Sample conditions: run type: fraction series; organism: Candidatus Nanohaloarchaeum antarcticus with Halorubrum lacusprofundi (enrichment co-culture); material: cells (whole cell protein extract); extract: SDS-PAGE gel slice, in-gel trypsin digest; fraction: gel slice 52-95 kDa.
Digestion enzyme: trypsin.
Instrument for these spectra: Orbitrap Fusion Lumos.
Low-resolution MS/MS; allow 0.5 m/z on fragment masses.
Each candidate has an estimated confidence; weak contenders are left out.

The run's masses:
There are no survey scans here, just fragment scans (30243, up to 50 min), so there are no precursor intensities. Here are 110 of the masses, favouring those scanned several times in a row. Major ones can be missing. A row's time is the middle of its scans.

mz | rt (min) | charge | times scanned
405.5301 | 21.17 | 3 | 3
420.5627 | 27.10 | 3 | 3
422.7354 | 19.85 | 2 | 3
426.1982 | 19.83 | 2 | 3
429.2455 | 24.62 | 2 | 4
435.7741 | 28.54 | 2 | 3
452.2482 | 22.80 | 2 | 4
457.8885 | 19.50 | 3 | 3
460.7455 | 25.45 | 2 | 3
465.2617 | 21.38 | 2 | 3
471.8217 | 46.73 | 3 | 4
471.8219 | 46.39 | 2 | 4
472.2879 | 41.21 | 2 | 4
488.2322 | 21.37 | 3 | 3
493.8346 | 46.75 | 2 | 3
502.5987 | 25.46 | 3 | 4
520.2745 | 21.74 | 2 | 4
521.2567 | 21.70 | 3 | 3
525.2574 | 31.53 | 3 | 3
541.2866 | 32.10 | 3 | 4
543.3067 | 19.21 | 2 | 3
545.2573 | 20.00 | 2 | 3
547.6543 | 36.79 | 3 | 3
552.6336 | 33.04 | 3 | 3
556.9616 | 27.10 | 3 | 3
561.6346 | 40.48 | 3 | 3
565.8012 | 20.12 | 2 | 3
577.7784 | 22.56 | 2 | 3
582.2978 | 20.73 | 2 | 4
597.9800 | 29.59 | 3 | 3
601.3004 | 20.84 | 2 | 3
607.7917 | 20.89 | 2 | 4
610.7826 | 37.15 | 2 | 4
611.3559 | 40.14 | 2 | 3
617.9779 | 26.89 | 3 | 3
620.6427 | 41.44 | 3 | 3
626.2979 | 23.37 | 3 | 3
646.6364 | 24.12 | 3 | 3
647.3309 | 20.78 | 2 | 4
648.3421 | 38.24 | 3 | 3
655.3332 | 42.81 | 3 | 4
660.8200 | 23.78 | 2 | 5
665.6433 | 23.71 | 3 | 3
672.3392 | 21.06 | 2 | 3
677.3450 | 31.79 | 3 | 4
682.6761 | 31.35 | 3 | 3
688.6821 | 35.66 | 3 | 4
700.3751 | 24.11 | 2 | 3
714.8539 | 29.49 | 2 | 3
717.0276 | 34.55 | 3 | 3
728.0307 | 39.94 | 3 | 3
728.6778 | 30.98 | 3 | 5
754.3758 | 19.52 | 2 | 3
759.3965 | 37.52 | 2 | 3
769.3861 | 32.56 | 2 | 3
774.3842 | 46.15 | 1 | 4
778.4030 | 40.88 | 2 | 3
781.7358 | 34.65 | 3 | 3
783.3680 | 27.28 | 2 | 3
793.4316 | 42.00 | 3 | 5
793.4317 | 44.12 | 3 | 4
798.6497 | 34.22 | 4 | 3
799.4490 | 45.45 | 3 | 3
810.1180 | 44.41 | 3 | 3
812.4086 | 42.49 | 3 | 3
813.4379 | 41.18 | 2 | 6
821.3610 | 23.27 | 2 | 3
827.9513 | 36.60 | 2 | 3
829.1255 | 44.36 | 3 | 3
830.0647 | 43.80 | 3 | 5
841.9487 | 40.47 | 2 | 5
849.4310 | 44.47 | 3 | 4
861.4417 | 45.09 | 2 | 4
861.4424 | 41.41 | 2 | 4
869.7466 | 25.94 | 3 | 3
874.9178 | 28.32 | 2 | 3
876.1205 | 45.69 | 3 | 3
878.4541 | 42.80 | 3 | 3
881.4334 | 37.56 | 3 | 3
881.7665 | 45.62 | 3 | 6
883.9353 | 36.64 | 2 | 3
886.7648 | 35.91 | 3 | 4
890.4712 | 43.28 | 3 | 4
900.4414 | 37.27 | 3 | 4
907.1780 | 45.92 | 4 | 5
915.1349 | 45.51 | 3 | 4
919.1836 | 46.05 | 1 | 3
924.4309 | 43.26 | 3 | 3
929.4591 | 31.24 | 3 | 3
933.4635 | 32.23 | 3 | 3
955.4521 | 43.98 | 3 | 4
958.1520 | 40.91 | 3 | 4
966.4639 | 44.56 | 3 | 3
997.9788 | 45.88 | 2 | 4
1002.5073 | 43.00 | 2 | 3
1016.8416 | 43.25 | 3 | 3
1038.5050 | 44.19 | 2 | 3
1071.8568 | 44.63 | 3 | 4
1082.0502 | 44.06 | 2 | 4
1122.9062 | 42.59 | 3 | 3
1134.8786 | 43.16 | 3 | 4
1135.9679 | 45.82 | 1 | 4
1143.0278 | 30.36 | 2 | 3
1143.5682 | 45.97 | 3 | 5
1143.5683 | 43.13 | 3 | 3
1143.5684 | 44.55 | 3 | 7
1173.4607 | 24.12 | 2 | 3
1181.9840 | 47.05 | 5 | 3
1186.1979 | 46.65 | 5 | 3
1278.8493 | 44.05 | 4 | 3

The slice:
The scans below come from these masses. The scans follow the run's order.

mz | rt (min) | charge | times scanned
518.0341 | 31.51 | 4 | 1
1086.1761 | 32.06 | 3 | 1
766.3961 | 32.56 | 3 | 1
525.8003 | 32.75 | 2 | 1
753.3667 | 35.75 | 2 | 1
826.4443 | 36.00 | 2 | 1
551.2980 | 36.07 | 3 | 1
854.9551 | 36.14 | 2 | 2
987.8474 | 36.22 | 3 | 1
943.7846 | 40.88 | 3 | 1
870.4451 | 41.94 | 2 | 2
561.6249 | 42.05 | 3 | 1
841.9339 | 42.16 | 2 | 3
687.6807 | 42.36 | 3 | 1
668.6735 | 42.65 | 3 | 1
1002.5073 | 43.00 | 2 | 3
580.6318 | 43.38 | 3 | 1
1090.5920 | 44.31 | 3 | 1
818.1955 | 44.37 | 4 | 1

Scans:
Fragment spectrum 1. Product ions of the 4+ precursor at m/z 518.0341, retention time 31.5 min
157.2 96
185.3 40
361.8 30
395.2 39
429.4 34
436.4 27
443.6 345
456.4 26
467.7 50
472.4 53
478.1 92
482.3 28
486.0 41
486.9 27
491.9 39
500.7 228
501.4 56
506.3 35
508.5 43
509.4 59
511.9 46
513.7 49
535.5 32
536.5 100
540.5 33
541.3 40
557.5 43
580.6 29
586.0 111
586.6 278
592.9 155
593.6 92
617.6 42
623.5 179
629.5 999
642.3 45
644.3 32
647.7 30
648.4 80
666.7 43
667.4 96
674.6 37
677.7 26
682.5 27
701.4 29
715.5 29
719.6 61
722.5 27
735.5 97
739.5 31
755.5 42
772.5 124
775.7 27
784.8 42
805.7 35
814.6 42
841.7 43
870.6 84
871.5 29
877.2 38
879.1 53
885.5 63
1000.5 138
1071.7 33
Best candidate: AIEHRDYLADIGLREIGK, probability 0.99
Ions assigned:
715.5 → y6
772.5 → y7 +G
1000.5 → y9 +DI
500.7 → y9++
1071.7 → y10 +A
536.5 → y10++
674.6 → y12++ +YL
586.0 → y15+++ +HRD
629.5 → y16+++ +E
185.3 → b2 +AI
722.5 → b6
535.5 → b9++ +YLA
877.2 → b15++
755.5 → y7-NH3
157.2 → a2
443.6 → b7++ or y8++
592.9 → y11++ or b10++

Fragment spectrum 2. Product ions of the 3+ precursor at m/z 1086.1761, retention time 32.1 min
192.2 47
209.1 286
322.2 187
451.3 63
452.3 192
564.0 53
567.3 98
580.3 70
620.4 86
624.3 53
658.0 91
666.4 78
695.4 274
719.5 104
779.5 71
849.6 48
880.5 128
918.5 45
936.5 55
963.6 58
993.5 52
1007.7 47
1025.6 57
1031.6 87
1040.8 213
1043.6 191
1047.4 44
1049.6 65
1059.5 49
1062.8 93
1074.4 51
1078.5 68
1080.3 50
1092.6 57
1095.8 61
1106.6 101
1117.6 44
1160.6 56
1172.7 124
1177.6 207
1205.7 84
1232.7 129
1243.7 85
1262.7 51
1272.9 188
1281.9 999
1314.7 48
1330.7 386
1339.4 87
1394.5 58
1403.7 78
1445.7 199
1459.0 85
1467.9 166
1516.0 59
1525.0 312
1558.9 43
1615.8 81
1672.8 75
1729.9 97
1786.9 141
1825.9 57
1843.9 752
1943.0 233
Best candidate: AHLEEDPGSLQHVGGGGGIDSAEYTLVDYNR, probability 0.99
Ions assigned:
452.3 → y3 +YNR
567.3 → y4 +D
666.4 → y5 +V
779.5 → y6 +L
880.5 → y7 +T
1043.6 → y8 +Y
1172.7 → y9 +E
1243.7 → y10 +A
1330.7 → y11 +S
1445.7 → y12 +D
1558.9 → y13 +I
1615.8 → y14 +G
1672.8 → y15 +G
1729.9 → y16 +G
1786.9 → y17 +G
1843.9 → y18 +G
1943.0 → y19 +V
1040.8 → y20++ +H
1281.9 → y25++
1339.4 → y26++ +D
1525.0 → y29++ +LEE
1062.8 → y30+++ +H
209.1 → b2 +AH
322.2 → b3 +L
451.3 → b4 +E
580.3 → b5 +E
695.4 → b6 +D
936.5 → b9 +PGS
1049.6 → b10 +L
1177.6 → b11 +Q
1314.7 → b12 +H
658.0 → b12++
1007.7 → b21++
1025.6 → y8-H2O
1825.9 → y18-H2O
1095.8 → y21-H2O++
1272.9 → y25-H2O++
1516.0 → y29-H2O++
192.2 → b2-NH3
918.5 → b9-H2O
1160.6 → b11-NH3
1031.6 → b10-H2O or y20-H2O++
1080.3 → p-H2O+++

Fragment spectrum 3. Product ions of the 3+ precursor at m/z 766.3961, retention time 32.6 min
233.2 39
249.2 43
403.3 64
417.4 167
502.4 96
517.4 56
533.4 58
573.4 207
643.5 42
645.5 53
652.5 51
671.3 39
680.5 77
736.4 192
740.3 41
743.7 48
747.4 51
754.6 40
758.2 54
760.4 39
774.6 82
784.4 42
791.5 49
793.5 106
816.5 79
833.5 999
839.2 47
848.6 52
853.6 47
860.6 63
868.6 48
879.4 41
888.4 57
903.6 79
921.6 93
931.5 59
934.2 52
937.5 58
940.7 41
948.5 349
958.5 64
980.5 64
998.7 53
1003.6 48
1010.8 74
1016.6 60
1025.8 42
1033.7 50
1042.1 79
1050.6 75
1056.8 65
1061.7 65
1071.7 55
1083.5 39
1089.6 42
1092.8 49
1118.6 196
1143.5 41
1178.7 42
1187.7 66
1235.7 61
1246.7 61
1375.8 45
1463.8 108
Best candidate: LYKQFLQEQGLDPYAVNNR selected as M+1, probability 0.99
Ions assigned:
403.3 → y3 +NNR
502.4 → y4 +V
573.4 → y5 +A
736.4 → y6 +Y
833.5 → y7 +P
417.4 → y7++
948.5 → y8 +D
1118.6 → y10 +GL
1246.7 → y11 +Q
1375.8 → y12 +E
1010.8 → y17++
533.4 → b4
680.5 → b5 +F
793.5 → b6 +L
921.6 → b7 +Q
1050.6 → b8 +E
1178.7 → b9 +Q
1235.7 → b10 +G
1463.8 → b12 +LD
816.5 → y7-NH3
931.5 → y8-NH3
903.6 → b7-H2O
1033.7 → b8-NH3
249.2 → a2
652.5 → a5

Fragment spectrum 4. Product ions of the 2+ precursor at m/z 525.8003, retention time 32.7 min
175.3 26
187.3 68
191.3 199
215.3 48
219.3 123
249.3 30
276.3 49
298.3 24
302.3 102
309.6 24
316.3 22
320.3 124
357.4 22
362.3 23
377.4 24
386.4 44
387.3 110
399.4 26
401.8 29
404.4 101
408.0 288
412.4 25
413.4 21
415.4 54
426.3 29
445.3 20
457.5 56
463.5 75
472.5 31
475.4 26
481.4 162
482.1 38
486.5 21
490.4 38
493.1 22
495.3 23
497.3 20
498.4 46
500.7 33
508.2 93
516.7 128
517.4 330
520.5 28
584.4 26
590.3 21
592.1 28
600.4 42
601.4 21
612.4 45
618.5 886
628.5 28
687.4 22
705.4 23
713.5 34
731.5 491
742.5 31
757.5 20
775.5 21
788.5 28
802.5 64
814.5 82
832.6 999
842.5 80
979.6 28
Best candidate: AFTLTLQTR, probability 0.99
Ions assigned:
175.3 → y1 +R
276.3 → y2 +T
404.4 → y3 +Q
517.4 → y4 +L
618.5 → y5 +T
731.5 → y6 +L
832.6 → y7 +T
979.6 → y8 +F
490.4 → y8++
219.3 → b2 +AF
320.3 → b3 +T
775.5 → b7
386.4 → y3-H2O
387.3 → y3-NH3
600.4 → y5-H2O
713.5 → y6-H2O
814.5 → y7-H2O
408.0 → y7-H2O++
481.4 → y8-H2O++
302.3 → b3-H2O
415.4 → b4-H2O
757.5 → b7-H2O
191.3 → a2
516.7 → p-H2O++

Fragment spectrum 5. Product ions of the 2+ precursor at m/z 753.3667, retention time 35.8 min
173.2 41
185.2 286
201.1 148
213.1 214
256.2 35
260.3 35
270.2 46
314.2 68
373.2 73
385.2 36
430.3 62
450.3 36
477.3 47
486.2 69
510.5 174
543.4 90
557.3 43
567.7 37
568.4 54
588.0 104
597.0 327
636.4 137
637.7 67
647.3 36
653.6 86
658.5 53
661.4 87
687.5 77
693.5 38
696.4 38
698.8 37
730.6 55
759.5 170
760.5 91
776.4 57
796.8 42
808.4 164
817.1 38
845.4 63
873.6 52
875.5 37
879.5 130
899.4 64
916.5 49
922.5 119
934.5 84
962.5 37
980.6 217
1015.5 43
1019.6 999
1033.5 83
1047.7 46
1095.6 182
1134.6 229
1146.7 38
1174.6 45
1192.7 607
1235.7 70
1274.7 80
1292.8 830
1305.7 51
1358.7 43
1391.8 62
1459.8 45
Best candidate: AELPDTAGDWGVFK, probability 0.99
Ions assigned:
450.3 → y4
636.4 → y5 +W
808.4 → y7 +GD
879.5 → y8 +A
980.6 → y9 +T
1095.6 → y10 +D
1192.7 → y11 +P
597.0 → y11++
1305.7 → y12 +L
653.6 → y12++
201.1 → b2 +AE
314.2 → b3 +L
962.5 → y9-H2O
1174.6 → y11-H2O
588.0 → y11-H2O++
173.2 → a2

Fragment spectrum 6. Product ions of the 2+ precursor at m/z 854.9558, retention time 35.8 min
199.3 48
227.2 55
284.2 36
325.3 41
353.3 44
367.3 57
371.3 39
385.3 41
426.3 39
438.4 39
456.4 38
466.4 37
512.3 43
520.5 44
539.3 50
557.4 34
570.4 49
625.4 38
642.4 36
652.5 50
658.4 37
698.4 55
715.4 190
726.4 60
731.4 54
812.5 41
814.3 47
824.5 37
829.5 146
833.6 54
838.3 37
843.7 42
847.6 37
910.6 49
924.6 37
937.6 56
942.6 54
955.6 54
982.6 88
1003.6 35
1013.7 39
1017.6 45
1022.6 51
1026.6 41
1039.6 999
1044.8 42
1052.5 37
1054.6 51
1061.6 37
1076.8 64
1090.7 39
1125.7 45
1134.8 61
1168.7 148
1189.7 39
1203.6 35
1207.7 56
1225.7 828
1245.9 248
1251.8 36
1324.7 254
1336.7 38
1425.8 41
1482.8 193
Best candidate: LLGTVGEPINPE(+57.02)AWR, probability 0.70
Ions assigned:
715.4 → y5
829.5 → y6 +N
942.6 → y7 +I
1039.6 → y8 +P
520.5 → y8++
1168.7 → y9 +E
1225.7 → y10 +G
1324.7 → y11 +V
1425.8 → y12 +T
1482.8 → y13 +G
227.2 → b2 +LL
284.2 → b3 +G
385.3 → b4 +T
698.4 → y5-NH3
812.5 → y6-NH3
924.6 → y7-H2O
1022.6 → y8-NH3
1207.7 → y10-H2O
367.3 → b4-H2O
466.4 → b5-H2O
652.5 → b7-H2O
199.3 → a2
456.4 → a5
642.4 → a7

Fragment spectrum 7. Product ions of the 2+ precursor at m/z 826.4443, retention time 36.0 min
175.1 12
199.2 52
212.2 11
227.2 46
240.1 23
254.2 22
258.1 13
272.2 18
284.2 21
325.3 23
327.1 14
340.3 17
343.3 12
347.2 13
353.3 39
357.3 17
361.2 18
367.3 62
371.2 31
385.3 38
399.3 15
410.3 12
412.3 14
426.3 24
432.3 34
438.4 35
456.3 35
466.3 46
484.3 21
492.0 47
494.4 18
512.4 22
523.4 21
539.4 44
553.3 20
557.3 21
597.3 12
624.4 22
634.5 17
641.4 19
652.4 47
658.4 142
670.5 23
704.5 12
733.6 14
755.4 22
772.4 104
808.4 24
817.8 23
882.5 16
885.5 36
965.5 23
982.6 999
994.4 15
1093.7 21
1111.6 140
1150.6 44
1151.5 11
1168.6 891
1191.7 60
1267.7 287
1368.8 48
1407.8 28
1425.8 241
Best candidate: LLGTVGEPINPEAWR, probability 0.99
Ions assigned:
432.3 → y3 +AWR
658.4 → y5 +PE
772.4 → y6 +N
885.5 → y7 +I
982.6 → y8 +P
492.0 → y8++
1111.6 → y9 +E
1168.6 → y10 +G
1267.7 → y11 +V
1368.8 → y12 +T
1425.8 → y13 +G
227.2 → b2 +LL
284.2 → b3 +G
385.3 → b4 +T
484.3 → b5 +V
670.5 → b7 +GE
343.3 → y2-H2O
755.4 → y6-NH3
965.5 → y8-NH3
1093.7 → y9-H2O
1150.6 → y10-H2O
1407.8 → y13-H2O
367.3 → b4-H2O
466.3 → b5-H2O
523.4 → b6-H2O
652.4 → b7-H2O
199.2 → a2
456.3 → a5

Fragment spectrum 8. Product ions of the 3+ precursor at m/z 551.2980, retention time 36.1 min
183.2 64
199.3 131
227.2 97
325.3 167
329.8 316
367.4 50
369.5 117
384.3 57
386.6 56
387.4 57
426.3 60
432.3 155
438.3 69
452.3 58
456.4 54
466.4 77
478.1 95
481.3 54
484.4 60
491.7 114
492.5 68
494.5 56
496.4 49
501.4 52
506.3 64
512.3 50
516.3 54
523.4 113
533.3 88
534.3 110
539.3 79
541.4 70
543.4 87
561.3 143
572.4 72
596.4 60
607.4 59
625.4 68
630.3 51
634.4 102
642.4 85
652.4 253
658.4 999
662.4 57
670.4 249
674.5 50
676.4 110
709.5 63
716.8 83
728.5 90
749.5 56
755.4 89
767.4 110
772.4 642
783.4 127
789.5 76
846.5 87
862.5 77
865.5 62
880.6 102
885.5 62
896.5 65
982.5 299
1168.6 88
Same neutral mass as scan 7, in a different charge state and at about the same time. Recurring here: scan 7's b7, y3, y5, y6, y7, y8, y8++ and y10.
Best candidate: LLGTVGEPINPEAWR, probability 0.99
Ions assigned:
432.3 → y3 +AWR
561.3 → y4 +E
658.4 → y5 +P
329.8 → y5++
772.4 → y6 +N
885.5 → y7 +I
982.5 → y8 +P
491.7 → y8++
1168.6 → y10 +GE
634.4 → y11++ +V
227.2 → b2 +LL
484.4 → b5 +GTV
541.4 → b6 +G
670.4 → b7 +E
767.4 → b8 +P
384.3 → b8++
880.6 → b9 +I
755.4 → y6-NH3
625.4 → y11-H2O++
367.4 → b4-H2O
466.4 → b5-H2O
523.4 → b6-H2O
652.4 → b7-H2O
749.5 → b8-H2O
862.5 → b9-H2O
199.3 → a2
456.4 → a5

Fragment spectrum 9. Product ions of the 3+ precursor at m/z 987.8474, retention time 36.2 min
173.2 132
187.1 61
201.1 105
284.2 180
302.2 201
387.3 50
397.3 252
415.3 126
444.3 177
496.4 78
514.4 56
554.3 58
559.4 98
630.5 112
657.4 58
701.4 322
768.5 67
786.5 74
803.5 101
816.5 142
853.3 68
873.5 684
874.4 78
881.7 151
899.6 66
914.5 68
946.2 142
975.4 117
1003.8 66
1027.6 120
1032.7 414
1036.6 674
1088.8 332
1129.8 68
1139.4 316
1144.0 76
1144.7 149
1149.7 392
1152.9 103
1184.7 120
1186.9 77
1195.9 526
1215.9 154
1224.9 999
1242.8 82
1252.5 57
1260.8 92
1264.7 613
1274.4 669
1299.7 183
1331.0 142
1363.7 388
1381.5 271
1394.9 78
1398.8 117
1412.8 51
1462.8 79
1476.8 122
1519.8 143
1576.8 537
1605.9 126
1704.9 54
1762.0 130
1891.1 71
Best candidate: TVTIVGSQLGDEGKGGVVDLYGDAADVVAR, probability 0.99
Ions assigned:
444.3 → y4
559.4 → y5 +D
701.4 → y7 +AA
816.5 → y8 +D
873.5 → y9 +G
1036.6 → y10 +Y
1149.7 → y11 +L
1264.7 → y12 +D
1363.7 → y13 +V
1462.8 → y14 +V
1519.8 → y15 +G
1576.8 → y16 +G
1704.9 → y17 +K
853.3 → y17++
1762.0 → y18 +G
881.7 → y18++
1891.1 → y19 +E
946.2 → y19++
1003.8 → y20++ +D
1088.8 → y22++ +LG
1152.9 → y23++ +Q
1195.9 → y24++ +S
1224.9 → y25++ +G
1274.4 → y26++ +V
1331.0 → y27++ +I
1381.5 → y28++ +T
201.1 → b2 +TV
302.2 → b3 +T
415.3 → b4 +I
514.4 → b5 +V
786.5 → b8 +GSQ
899.6 → b9 +L
1215.9 → y25-H2O++
284.2 → b3-H2O
397.3 → b4-H2O
496.4 → b5-H2O
768.5 → b8-H2O
387.3 → a4
173.2 → a2 or y3++
630.5 → y6 or a7
874.4 → y9 isotope

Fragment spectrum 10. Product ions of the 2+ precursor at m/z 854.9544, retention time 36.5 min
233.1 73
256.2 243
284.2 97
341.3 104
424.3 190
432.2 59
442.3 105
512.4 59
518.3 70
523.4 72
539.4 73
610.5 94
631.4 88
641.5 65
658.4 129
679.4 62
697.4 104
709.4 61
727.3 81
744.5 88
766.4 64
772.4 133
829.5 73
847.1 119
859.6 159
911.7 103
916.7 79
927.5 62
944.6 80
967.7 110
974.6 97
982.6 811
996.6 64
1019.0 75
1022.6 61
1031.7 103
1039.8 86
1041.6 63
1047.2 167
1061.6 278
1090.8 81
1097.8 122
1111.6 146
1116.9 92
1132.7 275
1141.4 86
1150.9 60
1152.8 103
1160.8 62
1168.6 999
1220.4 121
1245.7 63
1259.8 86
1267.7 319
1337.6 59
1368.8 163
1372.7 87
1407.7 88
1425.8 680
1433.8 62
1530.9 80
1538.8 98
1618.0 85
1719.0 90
Compared with scan 7, the neutral mass is about 57.02 Da heavier. Recurring here: that scan's y5, y6, y8, y9, y10, y11, y12 and y13. Shifted by that mass: that scan's b2 to 284.2, b3 to 341.3, b4 to 442.3, b7 to 727.3.
Best candidate: (+57.02)-LLGTVGEPINPEAWR, probability 0.75
Ions assigned:
432.2 → y3 +AWR
658.4 → y5 +PE
772.4 → y6 +N
982.6 → y8 +PI
1111.6 → y9 +E
1168.6 → y10 +G
1267.7 → y11 +V
1368.8 → y12 +T
1425.8 → y13 +G
1538.8 → y14 +L
284.2 → b2 +(+57.02)-LL
341.3 → b3 +G
442.3 → b4 +T
727.3 → b7 +VGE
641.5 → y5-NH3
1407.7 → y13-H2O
424.3 → b4-H2O
523.4 → b5-H2O
709.4 → b7-H2O
1259.8 → b12-H2O
256.2 → a2

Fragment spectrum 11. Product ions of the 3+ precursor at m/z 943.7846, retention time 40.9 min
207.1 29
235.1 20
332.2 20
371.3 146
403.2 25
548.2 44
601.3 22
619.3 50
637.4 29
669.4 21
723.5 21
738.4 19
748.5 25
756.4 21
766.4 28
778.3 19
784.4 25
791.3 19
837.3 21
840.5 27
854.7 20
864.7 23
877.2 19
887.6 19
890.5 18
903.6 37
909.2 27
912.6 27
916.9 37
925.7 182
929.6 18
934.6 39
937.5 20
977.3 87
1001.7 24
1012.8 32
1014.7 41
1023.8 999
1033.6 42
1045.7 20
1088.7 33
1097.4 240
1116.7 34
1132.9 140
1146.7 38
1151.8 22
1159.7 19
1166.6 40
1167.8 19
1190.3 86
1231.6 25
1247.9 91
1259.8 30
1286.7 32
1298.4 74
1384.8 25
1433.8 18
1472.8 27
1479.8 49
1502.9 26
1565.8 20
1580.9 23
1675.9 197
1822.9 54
Best candidate: SFTDDAFPVPAVMYELSSTREDPVR, probability 0.90
Ions assigned:
371.3 → y3 +PVR
1159.7 → y10
925.7 → y16++
1023.8 → y18++ +PV
1097.4 → y19++ +F
1132.9 → y20++ +A
1190.3 → y21++ +D
1247.9 → y22++ +D
1298.4 → y23++ +T
235.1 → b2 +SF
637.4 → b6
784.4 → b7 +F
548.2 → b5-H2O
619.3 → b6-H2O
766.4 → b7-H2O
207.1 → a2
756.4 → a7

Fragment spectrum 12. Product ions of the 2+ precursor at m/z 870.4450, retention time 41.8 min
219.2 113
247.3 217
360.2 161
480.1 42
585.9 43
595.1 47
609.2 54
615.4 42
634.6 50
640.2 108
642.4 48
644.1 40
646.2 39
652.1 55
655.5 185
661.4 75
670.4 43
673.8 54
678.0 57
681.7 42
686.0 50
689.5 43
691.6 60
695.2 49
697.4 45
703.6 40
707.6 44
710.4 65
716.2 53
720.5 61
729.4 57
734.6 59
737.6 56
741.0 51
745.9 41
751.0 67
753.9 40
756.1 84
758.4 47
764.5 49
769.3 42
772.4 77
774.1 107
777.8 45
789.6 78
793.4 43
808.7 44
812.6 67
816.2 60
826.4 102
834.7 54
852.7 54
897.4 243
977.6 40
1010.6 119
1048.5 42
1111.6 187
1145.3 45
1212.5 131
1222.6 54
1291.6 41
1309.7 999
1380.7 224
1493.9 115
Best candidate: FVLAPTTIAE(+57.02)C(+57.02)FWK, probability 0.70
Ions assigned:
640.2 → y4
826.4 → y5 +E(+57.02)
897.4 → y6 +A
1010.6 → y7 +I
1111.6 → y8 +T
1212.5 → y9 +T
1309.7 → y10 +P
655.5 → y10++
1380.7 → y11 +A
1493.9 → y12 +L
247.3 → b2 +FV
360.2 → b3 +L
1291.6 → y10-H2O
219.2 → a2

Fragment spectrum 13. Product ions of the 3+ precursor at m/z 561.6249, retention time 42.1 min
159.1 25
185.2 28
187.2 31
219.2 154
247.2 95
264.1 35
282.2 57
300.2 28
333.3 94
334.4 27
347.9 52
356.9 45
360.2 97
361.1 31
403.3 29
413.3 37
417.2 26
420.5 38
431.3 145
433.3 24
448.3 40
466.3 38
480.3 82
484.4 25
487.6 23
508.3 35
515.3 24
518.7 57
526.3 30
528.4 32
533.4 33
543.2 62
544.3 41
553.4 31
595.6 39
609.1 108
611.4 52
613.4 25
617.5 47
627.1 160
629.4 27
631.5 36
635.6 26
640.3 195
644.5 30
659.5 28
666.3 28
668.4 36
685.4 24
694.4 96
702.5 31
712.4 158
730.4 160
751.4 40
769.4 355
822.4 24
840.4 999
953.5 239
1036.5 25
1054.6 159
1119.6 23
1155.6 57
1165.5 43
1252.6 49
Best candidate: FVLAPTTIAEC(+57.02)FWK, probability 0.99
Ions assigned:
333.3 → y2 +WK
480.3 → y3 +F
640.3 → y4 +C(+57.02)
769.4 → y5 +E
840.4 → y6 +A
953.5 → y7 +I
1054.6 → y8 +T
1155.6 → y9 +T
1252.6 → y10 +P
627.1 → y10++
247.2 → b2 +FV
360.2 → b3 +L
431.3 → b4 +A
528.4 → b5 +P
629.4 → b6 +T
730.4 → b7 +T
751.4 → y5-H2O
822.4 → y6-H2O
1036.5 → y8-H2O
611.4 → b6-H2O
712.4 → b7-H2O
219.2 → a2
403.3 → a4
159.1 → Imm-W
361.1 → b3 isotope

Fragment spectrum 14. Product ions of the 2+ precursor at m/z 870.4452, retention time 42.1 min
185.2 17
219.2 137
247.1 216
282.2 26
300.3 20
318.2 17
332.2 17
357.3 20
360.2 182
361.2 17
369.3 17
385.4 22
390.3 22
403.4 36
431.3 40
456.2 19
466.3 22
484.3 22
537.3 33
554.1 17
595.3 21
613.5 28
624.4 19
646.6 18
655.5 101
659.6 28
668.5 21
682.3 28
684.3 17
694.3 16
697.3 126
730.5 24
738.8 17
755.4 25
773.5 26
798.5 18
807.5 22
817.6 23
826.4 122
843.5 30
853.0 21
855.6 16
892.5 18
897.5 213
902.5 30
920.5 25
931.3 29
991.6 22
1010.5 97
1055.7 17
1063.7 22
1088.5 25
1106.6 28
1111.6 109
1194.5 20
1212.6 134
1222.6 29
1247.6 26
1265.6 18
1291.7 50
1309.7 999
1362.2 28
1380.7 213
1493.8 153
Best candidate: unknown

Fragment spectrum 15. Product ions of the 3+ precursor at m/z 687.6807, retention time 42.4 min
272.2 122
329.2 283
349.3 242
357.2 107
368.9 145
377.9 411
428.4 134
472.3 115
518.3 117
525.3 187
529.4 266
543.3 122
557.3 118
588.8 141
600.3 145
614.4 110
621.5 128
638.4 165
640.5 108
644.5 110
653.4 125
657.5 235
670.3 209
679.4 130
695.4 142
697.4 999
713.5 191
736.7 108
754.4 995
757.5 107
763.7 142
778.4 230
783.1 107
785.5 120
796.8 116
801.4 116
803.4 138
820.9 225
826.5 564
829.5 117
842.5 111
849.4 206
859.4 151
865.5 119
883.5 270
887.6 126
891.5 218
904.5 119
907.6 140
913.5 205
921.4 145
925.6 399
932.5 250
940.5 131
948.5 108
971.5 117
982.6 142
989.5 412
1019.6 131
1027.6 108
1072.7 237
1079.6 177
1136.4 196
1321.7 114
Best candidate: (+57.02)-EGGLEGLFEFVEPQTVPR, probability 0.35; or EGGLEGLFE(+57.02)FVEPQTVPR, probability 0.15; or EGGLE(+57.02)GLFEFVEPQTVPR, probability 0.15; or E(+57.02)GGLEGLFEFVEPQTVPR, probability 0.05
Ions assigned under the best match:
272.2 → y2 +PR
472.3 → y4 +TV
697.4 → y6 +PQ
349.3 → y6++
826.5 → y7 +E
925.6 → y8 +V
1072.7 → y9 +F
543.3 → b5
600.3 → b6 +G
713.5 → b7 +L
989.5 → b9 +FE
525.3 → b5-H2O
695.4 → b7-H2O
842.5 → b8-H2O
971.5 → b9-H2O

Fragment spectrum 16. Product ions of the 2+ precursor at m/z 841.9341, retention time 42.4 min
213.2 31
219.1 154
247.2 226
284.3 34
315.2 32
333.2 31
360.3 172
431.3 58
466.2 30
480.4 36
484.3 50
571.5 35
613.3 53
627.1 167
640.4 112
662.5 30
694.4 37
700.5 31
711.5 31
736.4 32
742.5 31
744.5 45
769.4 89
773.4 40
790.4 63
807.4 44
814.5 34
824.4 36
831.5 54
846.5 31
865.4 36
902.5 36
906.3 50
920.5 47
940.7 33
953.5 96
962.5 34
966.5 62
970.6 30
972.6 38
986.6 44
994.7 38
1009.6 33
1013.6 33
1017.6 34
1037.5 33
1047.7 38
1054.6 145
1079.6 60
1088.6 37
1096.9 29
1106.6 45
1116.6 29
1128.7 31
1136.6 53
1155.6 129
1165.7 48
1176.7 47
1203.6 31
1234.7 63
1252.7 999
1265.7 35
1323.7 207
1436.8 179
The same neutral mass as scan 13, at another charge and at about the same time. The peaks in common include scan 13's y3, y4, y5, y7, y8, y9, y10 and y10++.
Best candidate: FVLAPTTIAEC(+57.02)FWK, probability 0.99
Ions assigned:
333.2 → y2 +WK
480.4 → y3 +F
640.4 → y4 +C(+57.02)
769.4 → y5 +E
953.5 → y7 +IA
1054.6 → y8 +T
1155.6 → y9 +T
1252.7 → y10 +P
627.1 → y10++
1323.7 → y11 +A
662.5 → y11++
1436.8 → y12 +L
247.2 → b2 +FV
360.3 → b3 +L
431.3 → b4 +A
1203.6 → b11
315.2 → y2-H2O
1037.5 → y8-NH3
1234.7 → y10-H2O
219.1 → a2

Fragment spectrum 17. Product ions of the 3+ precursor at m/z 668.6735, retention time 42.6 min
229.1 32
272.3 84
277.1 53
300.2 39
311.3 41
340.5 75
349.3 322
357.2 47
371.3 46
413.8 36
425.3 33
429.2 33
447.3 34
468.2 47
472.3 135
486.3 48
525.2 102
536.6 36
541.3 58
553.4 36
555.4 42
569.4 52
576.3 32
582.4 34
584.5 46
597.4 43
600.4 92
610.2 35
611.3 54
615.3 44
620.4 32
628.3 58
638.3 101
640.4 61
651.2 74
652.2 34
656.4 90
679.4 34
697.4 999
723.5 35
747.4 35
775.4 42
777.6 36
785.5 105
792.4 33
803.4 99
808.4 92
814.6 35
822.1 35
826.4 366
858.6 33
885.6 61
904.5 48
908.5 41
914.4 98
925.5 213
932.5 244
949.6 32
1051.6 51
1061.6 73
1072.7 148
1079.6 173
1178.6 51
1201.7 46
Best candidate: EGGLEGLFEFVEPQTVPR, probability 0.99
Ions assigned:
272.3 → y2 +PR
371.3 → y3 +V
472.3 → y4 +T
600.4 → y5 +Q
697.4 → y6 +P
349.3 → y6++
826.4 → y7 +E
413.8 → y7++
925.5 → y8 +V
1072.7 → y9 +F
1201.7 → y10 +E
357.2 → b4
486.3 → b5 +E
656.4 → b7 +GL
803.4 → b8 +F
932.5 → b9 +E
1079.6 → b10 +F
1178.6 → b11 +V
582.4 → y5-H2O
679.4 → y6-H2O
908.5 → y8-NH3
525.2 → b6-H2O
638.3 → b7-H2O
785.5 → b8-H2O
914.4 → b9-H2O
775.4 → a8
808.4 → y7-H2O or b15-H2O++

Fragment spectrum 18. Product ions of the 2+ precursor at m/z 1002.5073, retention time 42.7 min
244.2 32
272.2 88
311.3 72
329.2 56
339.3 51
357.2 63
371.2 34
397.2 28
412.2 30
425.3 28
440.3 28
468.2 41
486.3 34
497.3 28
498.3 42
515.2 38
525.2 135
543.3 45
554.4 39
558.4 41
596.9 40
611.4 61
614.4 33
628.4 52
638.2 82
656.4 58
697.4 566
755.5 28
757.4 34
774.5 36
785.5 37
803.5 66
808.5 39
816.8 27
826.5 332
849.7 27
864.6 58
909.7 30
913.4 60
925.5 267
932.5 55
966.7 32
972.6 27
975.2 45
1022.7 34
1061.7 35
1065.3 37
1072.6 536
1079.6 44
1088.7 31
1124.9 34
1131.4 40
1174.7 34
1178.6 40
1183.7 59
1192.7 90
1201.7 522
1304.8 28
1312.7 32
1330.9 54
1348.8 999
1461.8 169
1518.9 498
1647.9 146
The same neutral mass as scan 17, at another charge and at about the same time. Shared peaks include that scan's b11, y2, y3, y6, y7, y8, y9 and y10.
Best candidate: EGGLEGLFEFVEPQTVPR, probability 0.99
Ions assigned:
272.2 → y2 +PR
371.2 → y3 +V
697.4 → y6 +PQT
826.5 → y7 +E
925.5 → y8 +V
1072.6 → y9 +F
1201.7 → y10 +E
1348.8 → y11 +F
1461.8 → y12 +L
1518.9 → y13 +G
1647.9 → y14 +E
909.7 → y16++ +GL
244.2 → b3 +EGG
357.2 → b4 +L
486.3 → b5 +E
543.3 → b6 +G
656.4 → b7 +L
803.5 → b8 +F
932.5 → b9 +E
1079.6 → b10 +F
1178.6 → b11 +V
808.5 → y7-H2O
1183.7 → y10-H2O
339.3 → b4-H2O
468.2 → b5-H2O
525.2 → b6-H2O
638.2 → b7-H2O
785.5 → b8-H2O
329.2 → a4
515.2 → a6
628.4 → a7

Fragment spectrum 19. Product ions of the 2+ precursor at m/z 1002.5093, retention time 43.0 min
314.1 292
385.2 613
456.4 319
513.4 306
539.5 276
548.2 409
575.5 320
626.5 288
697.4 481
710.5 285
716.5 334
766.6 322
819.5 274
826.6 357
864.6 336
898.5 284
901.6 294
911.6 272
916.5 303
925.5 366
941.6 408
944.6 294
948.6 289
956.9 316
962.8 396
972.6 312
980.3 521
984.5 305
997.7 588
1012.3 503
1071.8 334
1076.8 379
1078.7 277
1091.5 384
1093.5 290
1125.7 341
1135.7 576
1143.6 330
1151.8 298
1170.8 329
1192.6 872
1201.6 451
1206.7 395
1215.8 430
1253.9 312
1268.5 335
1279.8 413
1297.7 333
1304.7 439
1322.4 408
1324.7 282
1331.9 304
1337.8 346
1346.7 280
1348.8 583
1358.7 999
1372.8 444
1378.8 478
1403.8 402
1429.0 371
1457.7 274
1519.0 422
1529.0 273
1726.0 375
The same precursor as scan 18 and at about the same time. Recurring here: that scan's y6, y7, y8, y10, y11 and y13.
Best candidate: EGGLEGLFEFVEPQTVPR, probability 0.90
Ions assigned:
697.4 → y6
826.6 → y7 +E
925.5 → y8 +V
1201.6 → y10 +EF
1348.8 → y11 +F
1519.0 → y13 +GL

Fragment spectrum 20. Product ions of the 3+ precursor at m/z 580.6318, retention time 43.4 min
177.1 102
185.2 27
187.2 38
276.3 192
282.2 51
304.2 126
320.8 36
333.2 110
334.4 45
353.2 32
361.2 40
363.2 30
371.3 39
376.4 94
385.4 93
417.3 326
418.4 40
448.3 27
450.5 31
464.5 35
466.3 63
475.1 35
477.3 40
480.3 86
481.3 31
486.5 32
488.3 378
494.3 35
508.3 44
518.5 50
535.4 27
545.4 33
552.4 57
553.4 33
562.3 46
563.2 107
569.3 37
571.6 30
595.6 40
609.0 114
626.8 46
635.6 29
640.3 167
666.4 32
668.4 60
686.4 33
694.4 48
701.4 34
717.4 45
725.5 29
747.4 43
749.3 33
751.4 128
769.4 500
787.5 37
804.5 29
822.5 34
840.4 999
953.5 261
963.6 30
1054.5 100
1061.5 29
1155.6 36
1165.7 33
Against scan 16, this peptide measures about 57.02 Da heavier. The peaks in common include that scan's y2, y3, y4, y5, y7, y8, y9 and y10++. Shifted by that mass: that scan's b2 to 304.2, b3 to 417.3, b4 to 488.3.
Best candidate: (+57.02)-FVLAPTTIAEC(+57.02)FWK, probability 0.75
Ions assigned:
333.2 → y2 +WK
480.3 → y3 +F
640.3 → y4 +C(+57.02)
769.4 → y5 +E
840.4 → y6 +A
953.5 → y7 +I
1054.5 → y8 +T
1155.6 → y9 +T
626.8 → y10++ +P
304.2 → b2 +(+57.02)-FV
417.3 → b3 +L
488.3 → b4 +A
686.4 → b6 +PT
787.5 → b7 +T
486.5 → b9++ +IA
751.4 → y5-H2O
668.4 → b6-H2O
177.1 → a1
276.3 → a2
385.4 → y5++ or b7-H2O++
418.4 → b3 isotope
481.3 → y3 isotope

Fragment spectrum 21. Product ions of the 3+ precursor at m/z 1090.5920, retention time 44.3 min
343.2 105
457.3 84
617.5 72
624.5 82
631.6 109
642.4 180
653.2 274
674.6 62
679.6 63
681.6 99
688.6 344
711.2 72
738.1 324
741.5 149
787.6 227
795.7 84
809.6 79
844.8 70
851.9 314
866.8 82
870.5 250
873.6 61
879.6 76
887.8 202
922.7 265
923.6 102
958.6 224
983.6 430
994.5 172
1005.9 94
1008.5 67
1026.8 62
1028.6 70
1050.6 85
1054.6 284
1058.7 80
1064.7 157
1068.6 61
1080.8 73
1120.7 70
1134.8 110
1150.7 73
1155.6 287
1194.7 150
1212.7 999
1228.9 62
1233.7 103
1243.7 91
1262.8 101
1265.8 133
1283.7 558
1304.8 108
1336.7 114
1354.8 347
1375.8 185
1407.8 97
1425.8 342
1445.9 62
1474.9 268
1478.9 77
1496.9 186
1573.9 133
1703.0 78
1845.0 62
Best candidate: IINSRPGIAPDVAAVVEAAAAAGTAIEVNANPAR, probability 0.99
Ions assigned:
343.2 → y3 +PAR
457.3 → y4 +N
642.4 → y6 +NA
741.5 → y7 +V
870.5 → y8 +E
983.6 → y9 +I
1054.6 → y10 +A
1155.6 → y11 +T
1212.7 → y12 +G
1283.7 → y13 +A
1354.8 → y14 +A
1425.8 → y15 +A
1496.9 → y16 +A
1068.6 → y23++
681.6 → b6
922.7 → b9 +GIA
1134.8 → b11 +PD
1233.7 → b12 +V
617.5 → b12++
1304.8 → b13 +A
653.2 → b13++
1375.8 → b14 +A
688.6 → b14++
1474.9 → b15 +V
738.1 → b15++
1573.9 → b16 +V
787.6 → b16++
1703.0 → b17 +E
851.9 → b17++
887.8 → b18++ +A
1845.0 → b19 +A
958.6 → b20++ +A
994.5 → b21++ +A
1194.7 → y12-H2O
1336.7 → y14-H2O
1478.9 → y16-H2O
923.6 → b9 isotope

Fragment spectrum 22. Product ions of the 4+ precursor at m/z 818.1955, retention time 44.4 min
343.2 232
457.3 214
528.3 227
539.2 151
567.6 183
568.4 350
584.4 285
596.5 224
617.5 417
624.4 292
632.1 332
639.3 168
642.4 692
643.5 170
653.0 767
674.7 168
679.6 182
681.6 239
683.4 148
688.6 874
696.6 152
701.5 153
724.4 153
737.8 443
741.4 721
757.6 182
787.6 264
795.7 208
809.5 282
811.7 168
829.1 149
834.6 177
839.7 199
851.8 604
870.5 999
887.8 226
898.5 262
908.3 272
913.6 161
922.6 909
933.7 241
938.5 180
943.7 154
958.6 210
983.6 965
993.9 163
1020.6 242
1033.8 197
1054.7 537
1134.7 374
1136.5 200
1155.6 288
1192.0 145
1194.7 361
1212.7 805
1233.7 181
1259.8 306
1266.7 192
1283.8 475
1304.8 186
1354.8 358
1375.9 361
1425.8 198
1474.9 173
The same neutral mass as scan 21, in a different charge state and at about the same time. The peaks in common include scan 21's y8, y9, y10, y11, y12, y13, y14 and y15.
Best candidate: IINSRPGIAPDVAAVVEAAAAAGTAIEVNANPAR, probability 0.99
Ions assigned:
343.2 → y3 +PAR
457.3 → y4 +N
528.3 → y5 +A
642.4 → y6 +N
741.4 → y7 +V
870.5 → y8 +E
983.6 → y9 +I
1054.7 → y10 +A
1155.6 → y11 +T
1212.7 → y12 +G
1283.8 → y13 +A
1354.8 → y14 +A
1425.8 → y15 +A
898.5 → y19++
584.4 → b5
922.6 → b9
1134.7 → b11 +PD
1233.7 → b12 +V
617.5 → b12++
1304.8 → b13 +A
653.0 → b13++
1375.9 → b14 +A
688.6 → b14++
1474.9 → b15 +V
787.6 → b16++ +V
887.8 → b18++ +EA
958.6 → b20++ +AA
624.4 → y6-H2O
1194.7 → y12-H2O
834.6 → b8-NH3
1020.6 → b22-H2O++
1266.7 → y27++ or y13-NH3
643.5 → y6 isotope

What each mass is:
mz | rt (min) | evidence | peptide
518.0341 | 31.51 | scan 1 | AIEHRDYLADIGLREIGK
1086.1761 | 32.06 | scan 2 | AHLEEDPGSLQHVGGGGGIDSAEYTLVDYNR
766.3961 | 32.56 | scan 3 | LYKQFLQEQGLDPYAVNNR selected as M+1
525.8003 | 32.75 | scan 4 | AFTLTLQTR
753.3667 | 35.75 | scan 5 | AELPDTAGDWGVFK
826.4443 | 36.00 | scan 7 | LLGTVGEPINPEAWR
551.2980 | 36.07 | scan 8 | LLGTVGEPINPEAWR
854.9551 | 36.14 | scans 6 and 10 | (+57.02)-LLGTVGEPINPEAWR (uncertain)
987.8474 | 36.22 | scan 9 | TVTIVGSQLGDEGKGGVVDLYGDAADVVAR
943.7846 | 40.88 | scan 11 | SFTDDAFPVPAVMYELSSTREDPVR
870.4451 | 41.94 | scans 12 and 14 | FVLAPTTIAE(+57.02)C(+57.02)FWK (uncertain)
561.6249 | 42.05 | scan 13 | FVLAPTTIAEC(+57.02)FWK
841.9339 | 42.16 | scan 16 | FVLAPTTIAEC(+57.02)FWK
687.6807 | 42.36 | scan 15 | (+57.02)-EGGLEGLFEFVEPQTVPR (only a guess)
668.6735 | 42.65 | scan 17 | EGGLEGLFEFVEPQTVPR
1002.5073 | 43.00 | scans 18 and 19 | EGGLEGLFEFVEPQTVPR
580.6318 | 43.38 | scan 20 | (+57.02)-FVLAPTTIAEC(+57.02)FWK (uncertain)
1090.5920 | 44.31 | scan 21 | IINSRPGIAPDVAAVVEAAAAAGTAIEVNANPAR
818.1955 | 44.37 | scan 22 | IINSRPGIAPDVAAVVEAAAAAGTAIEVNANPAR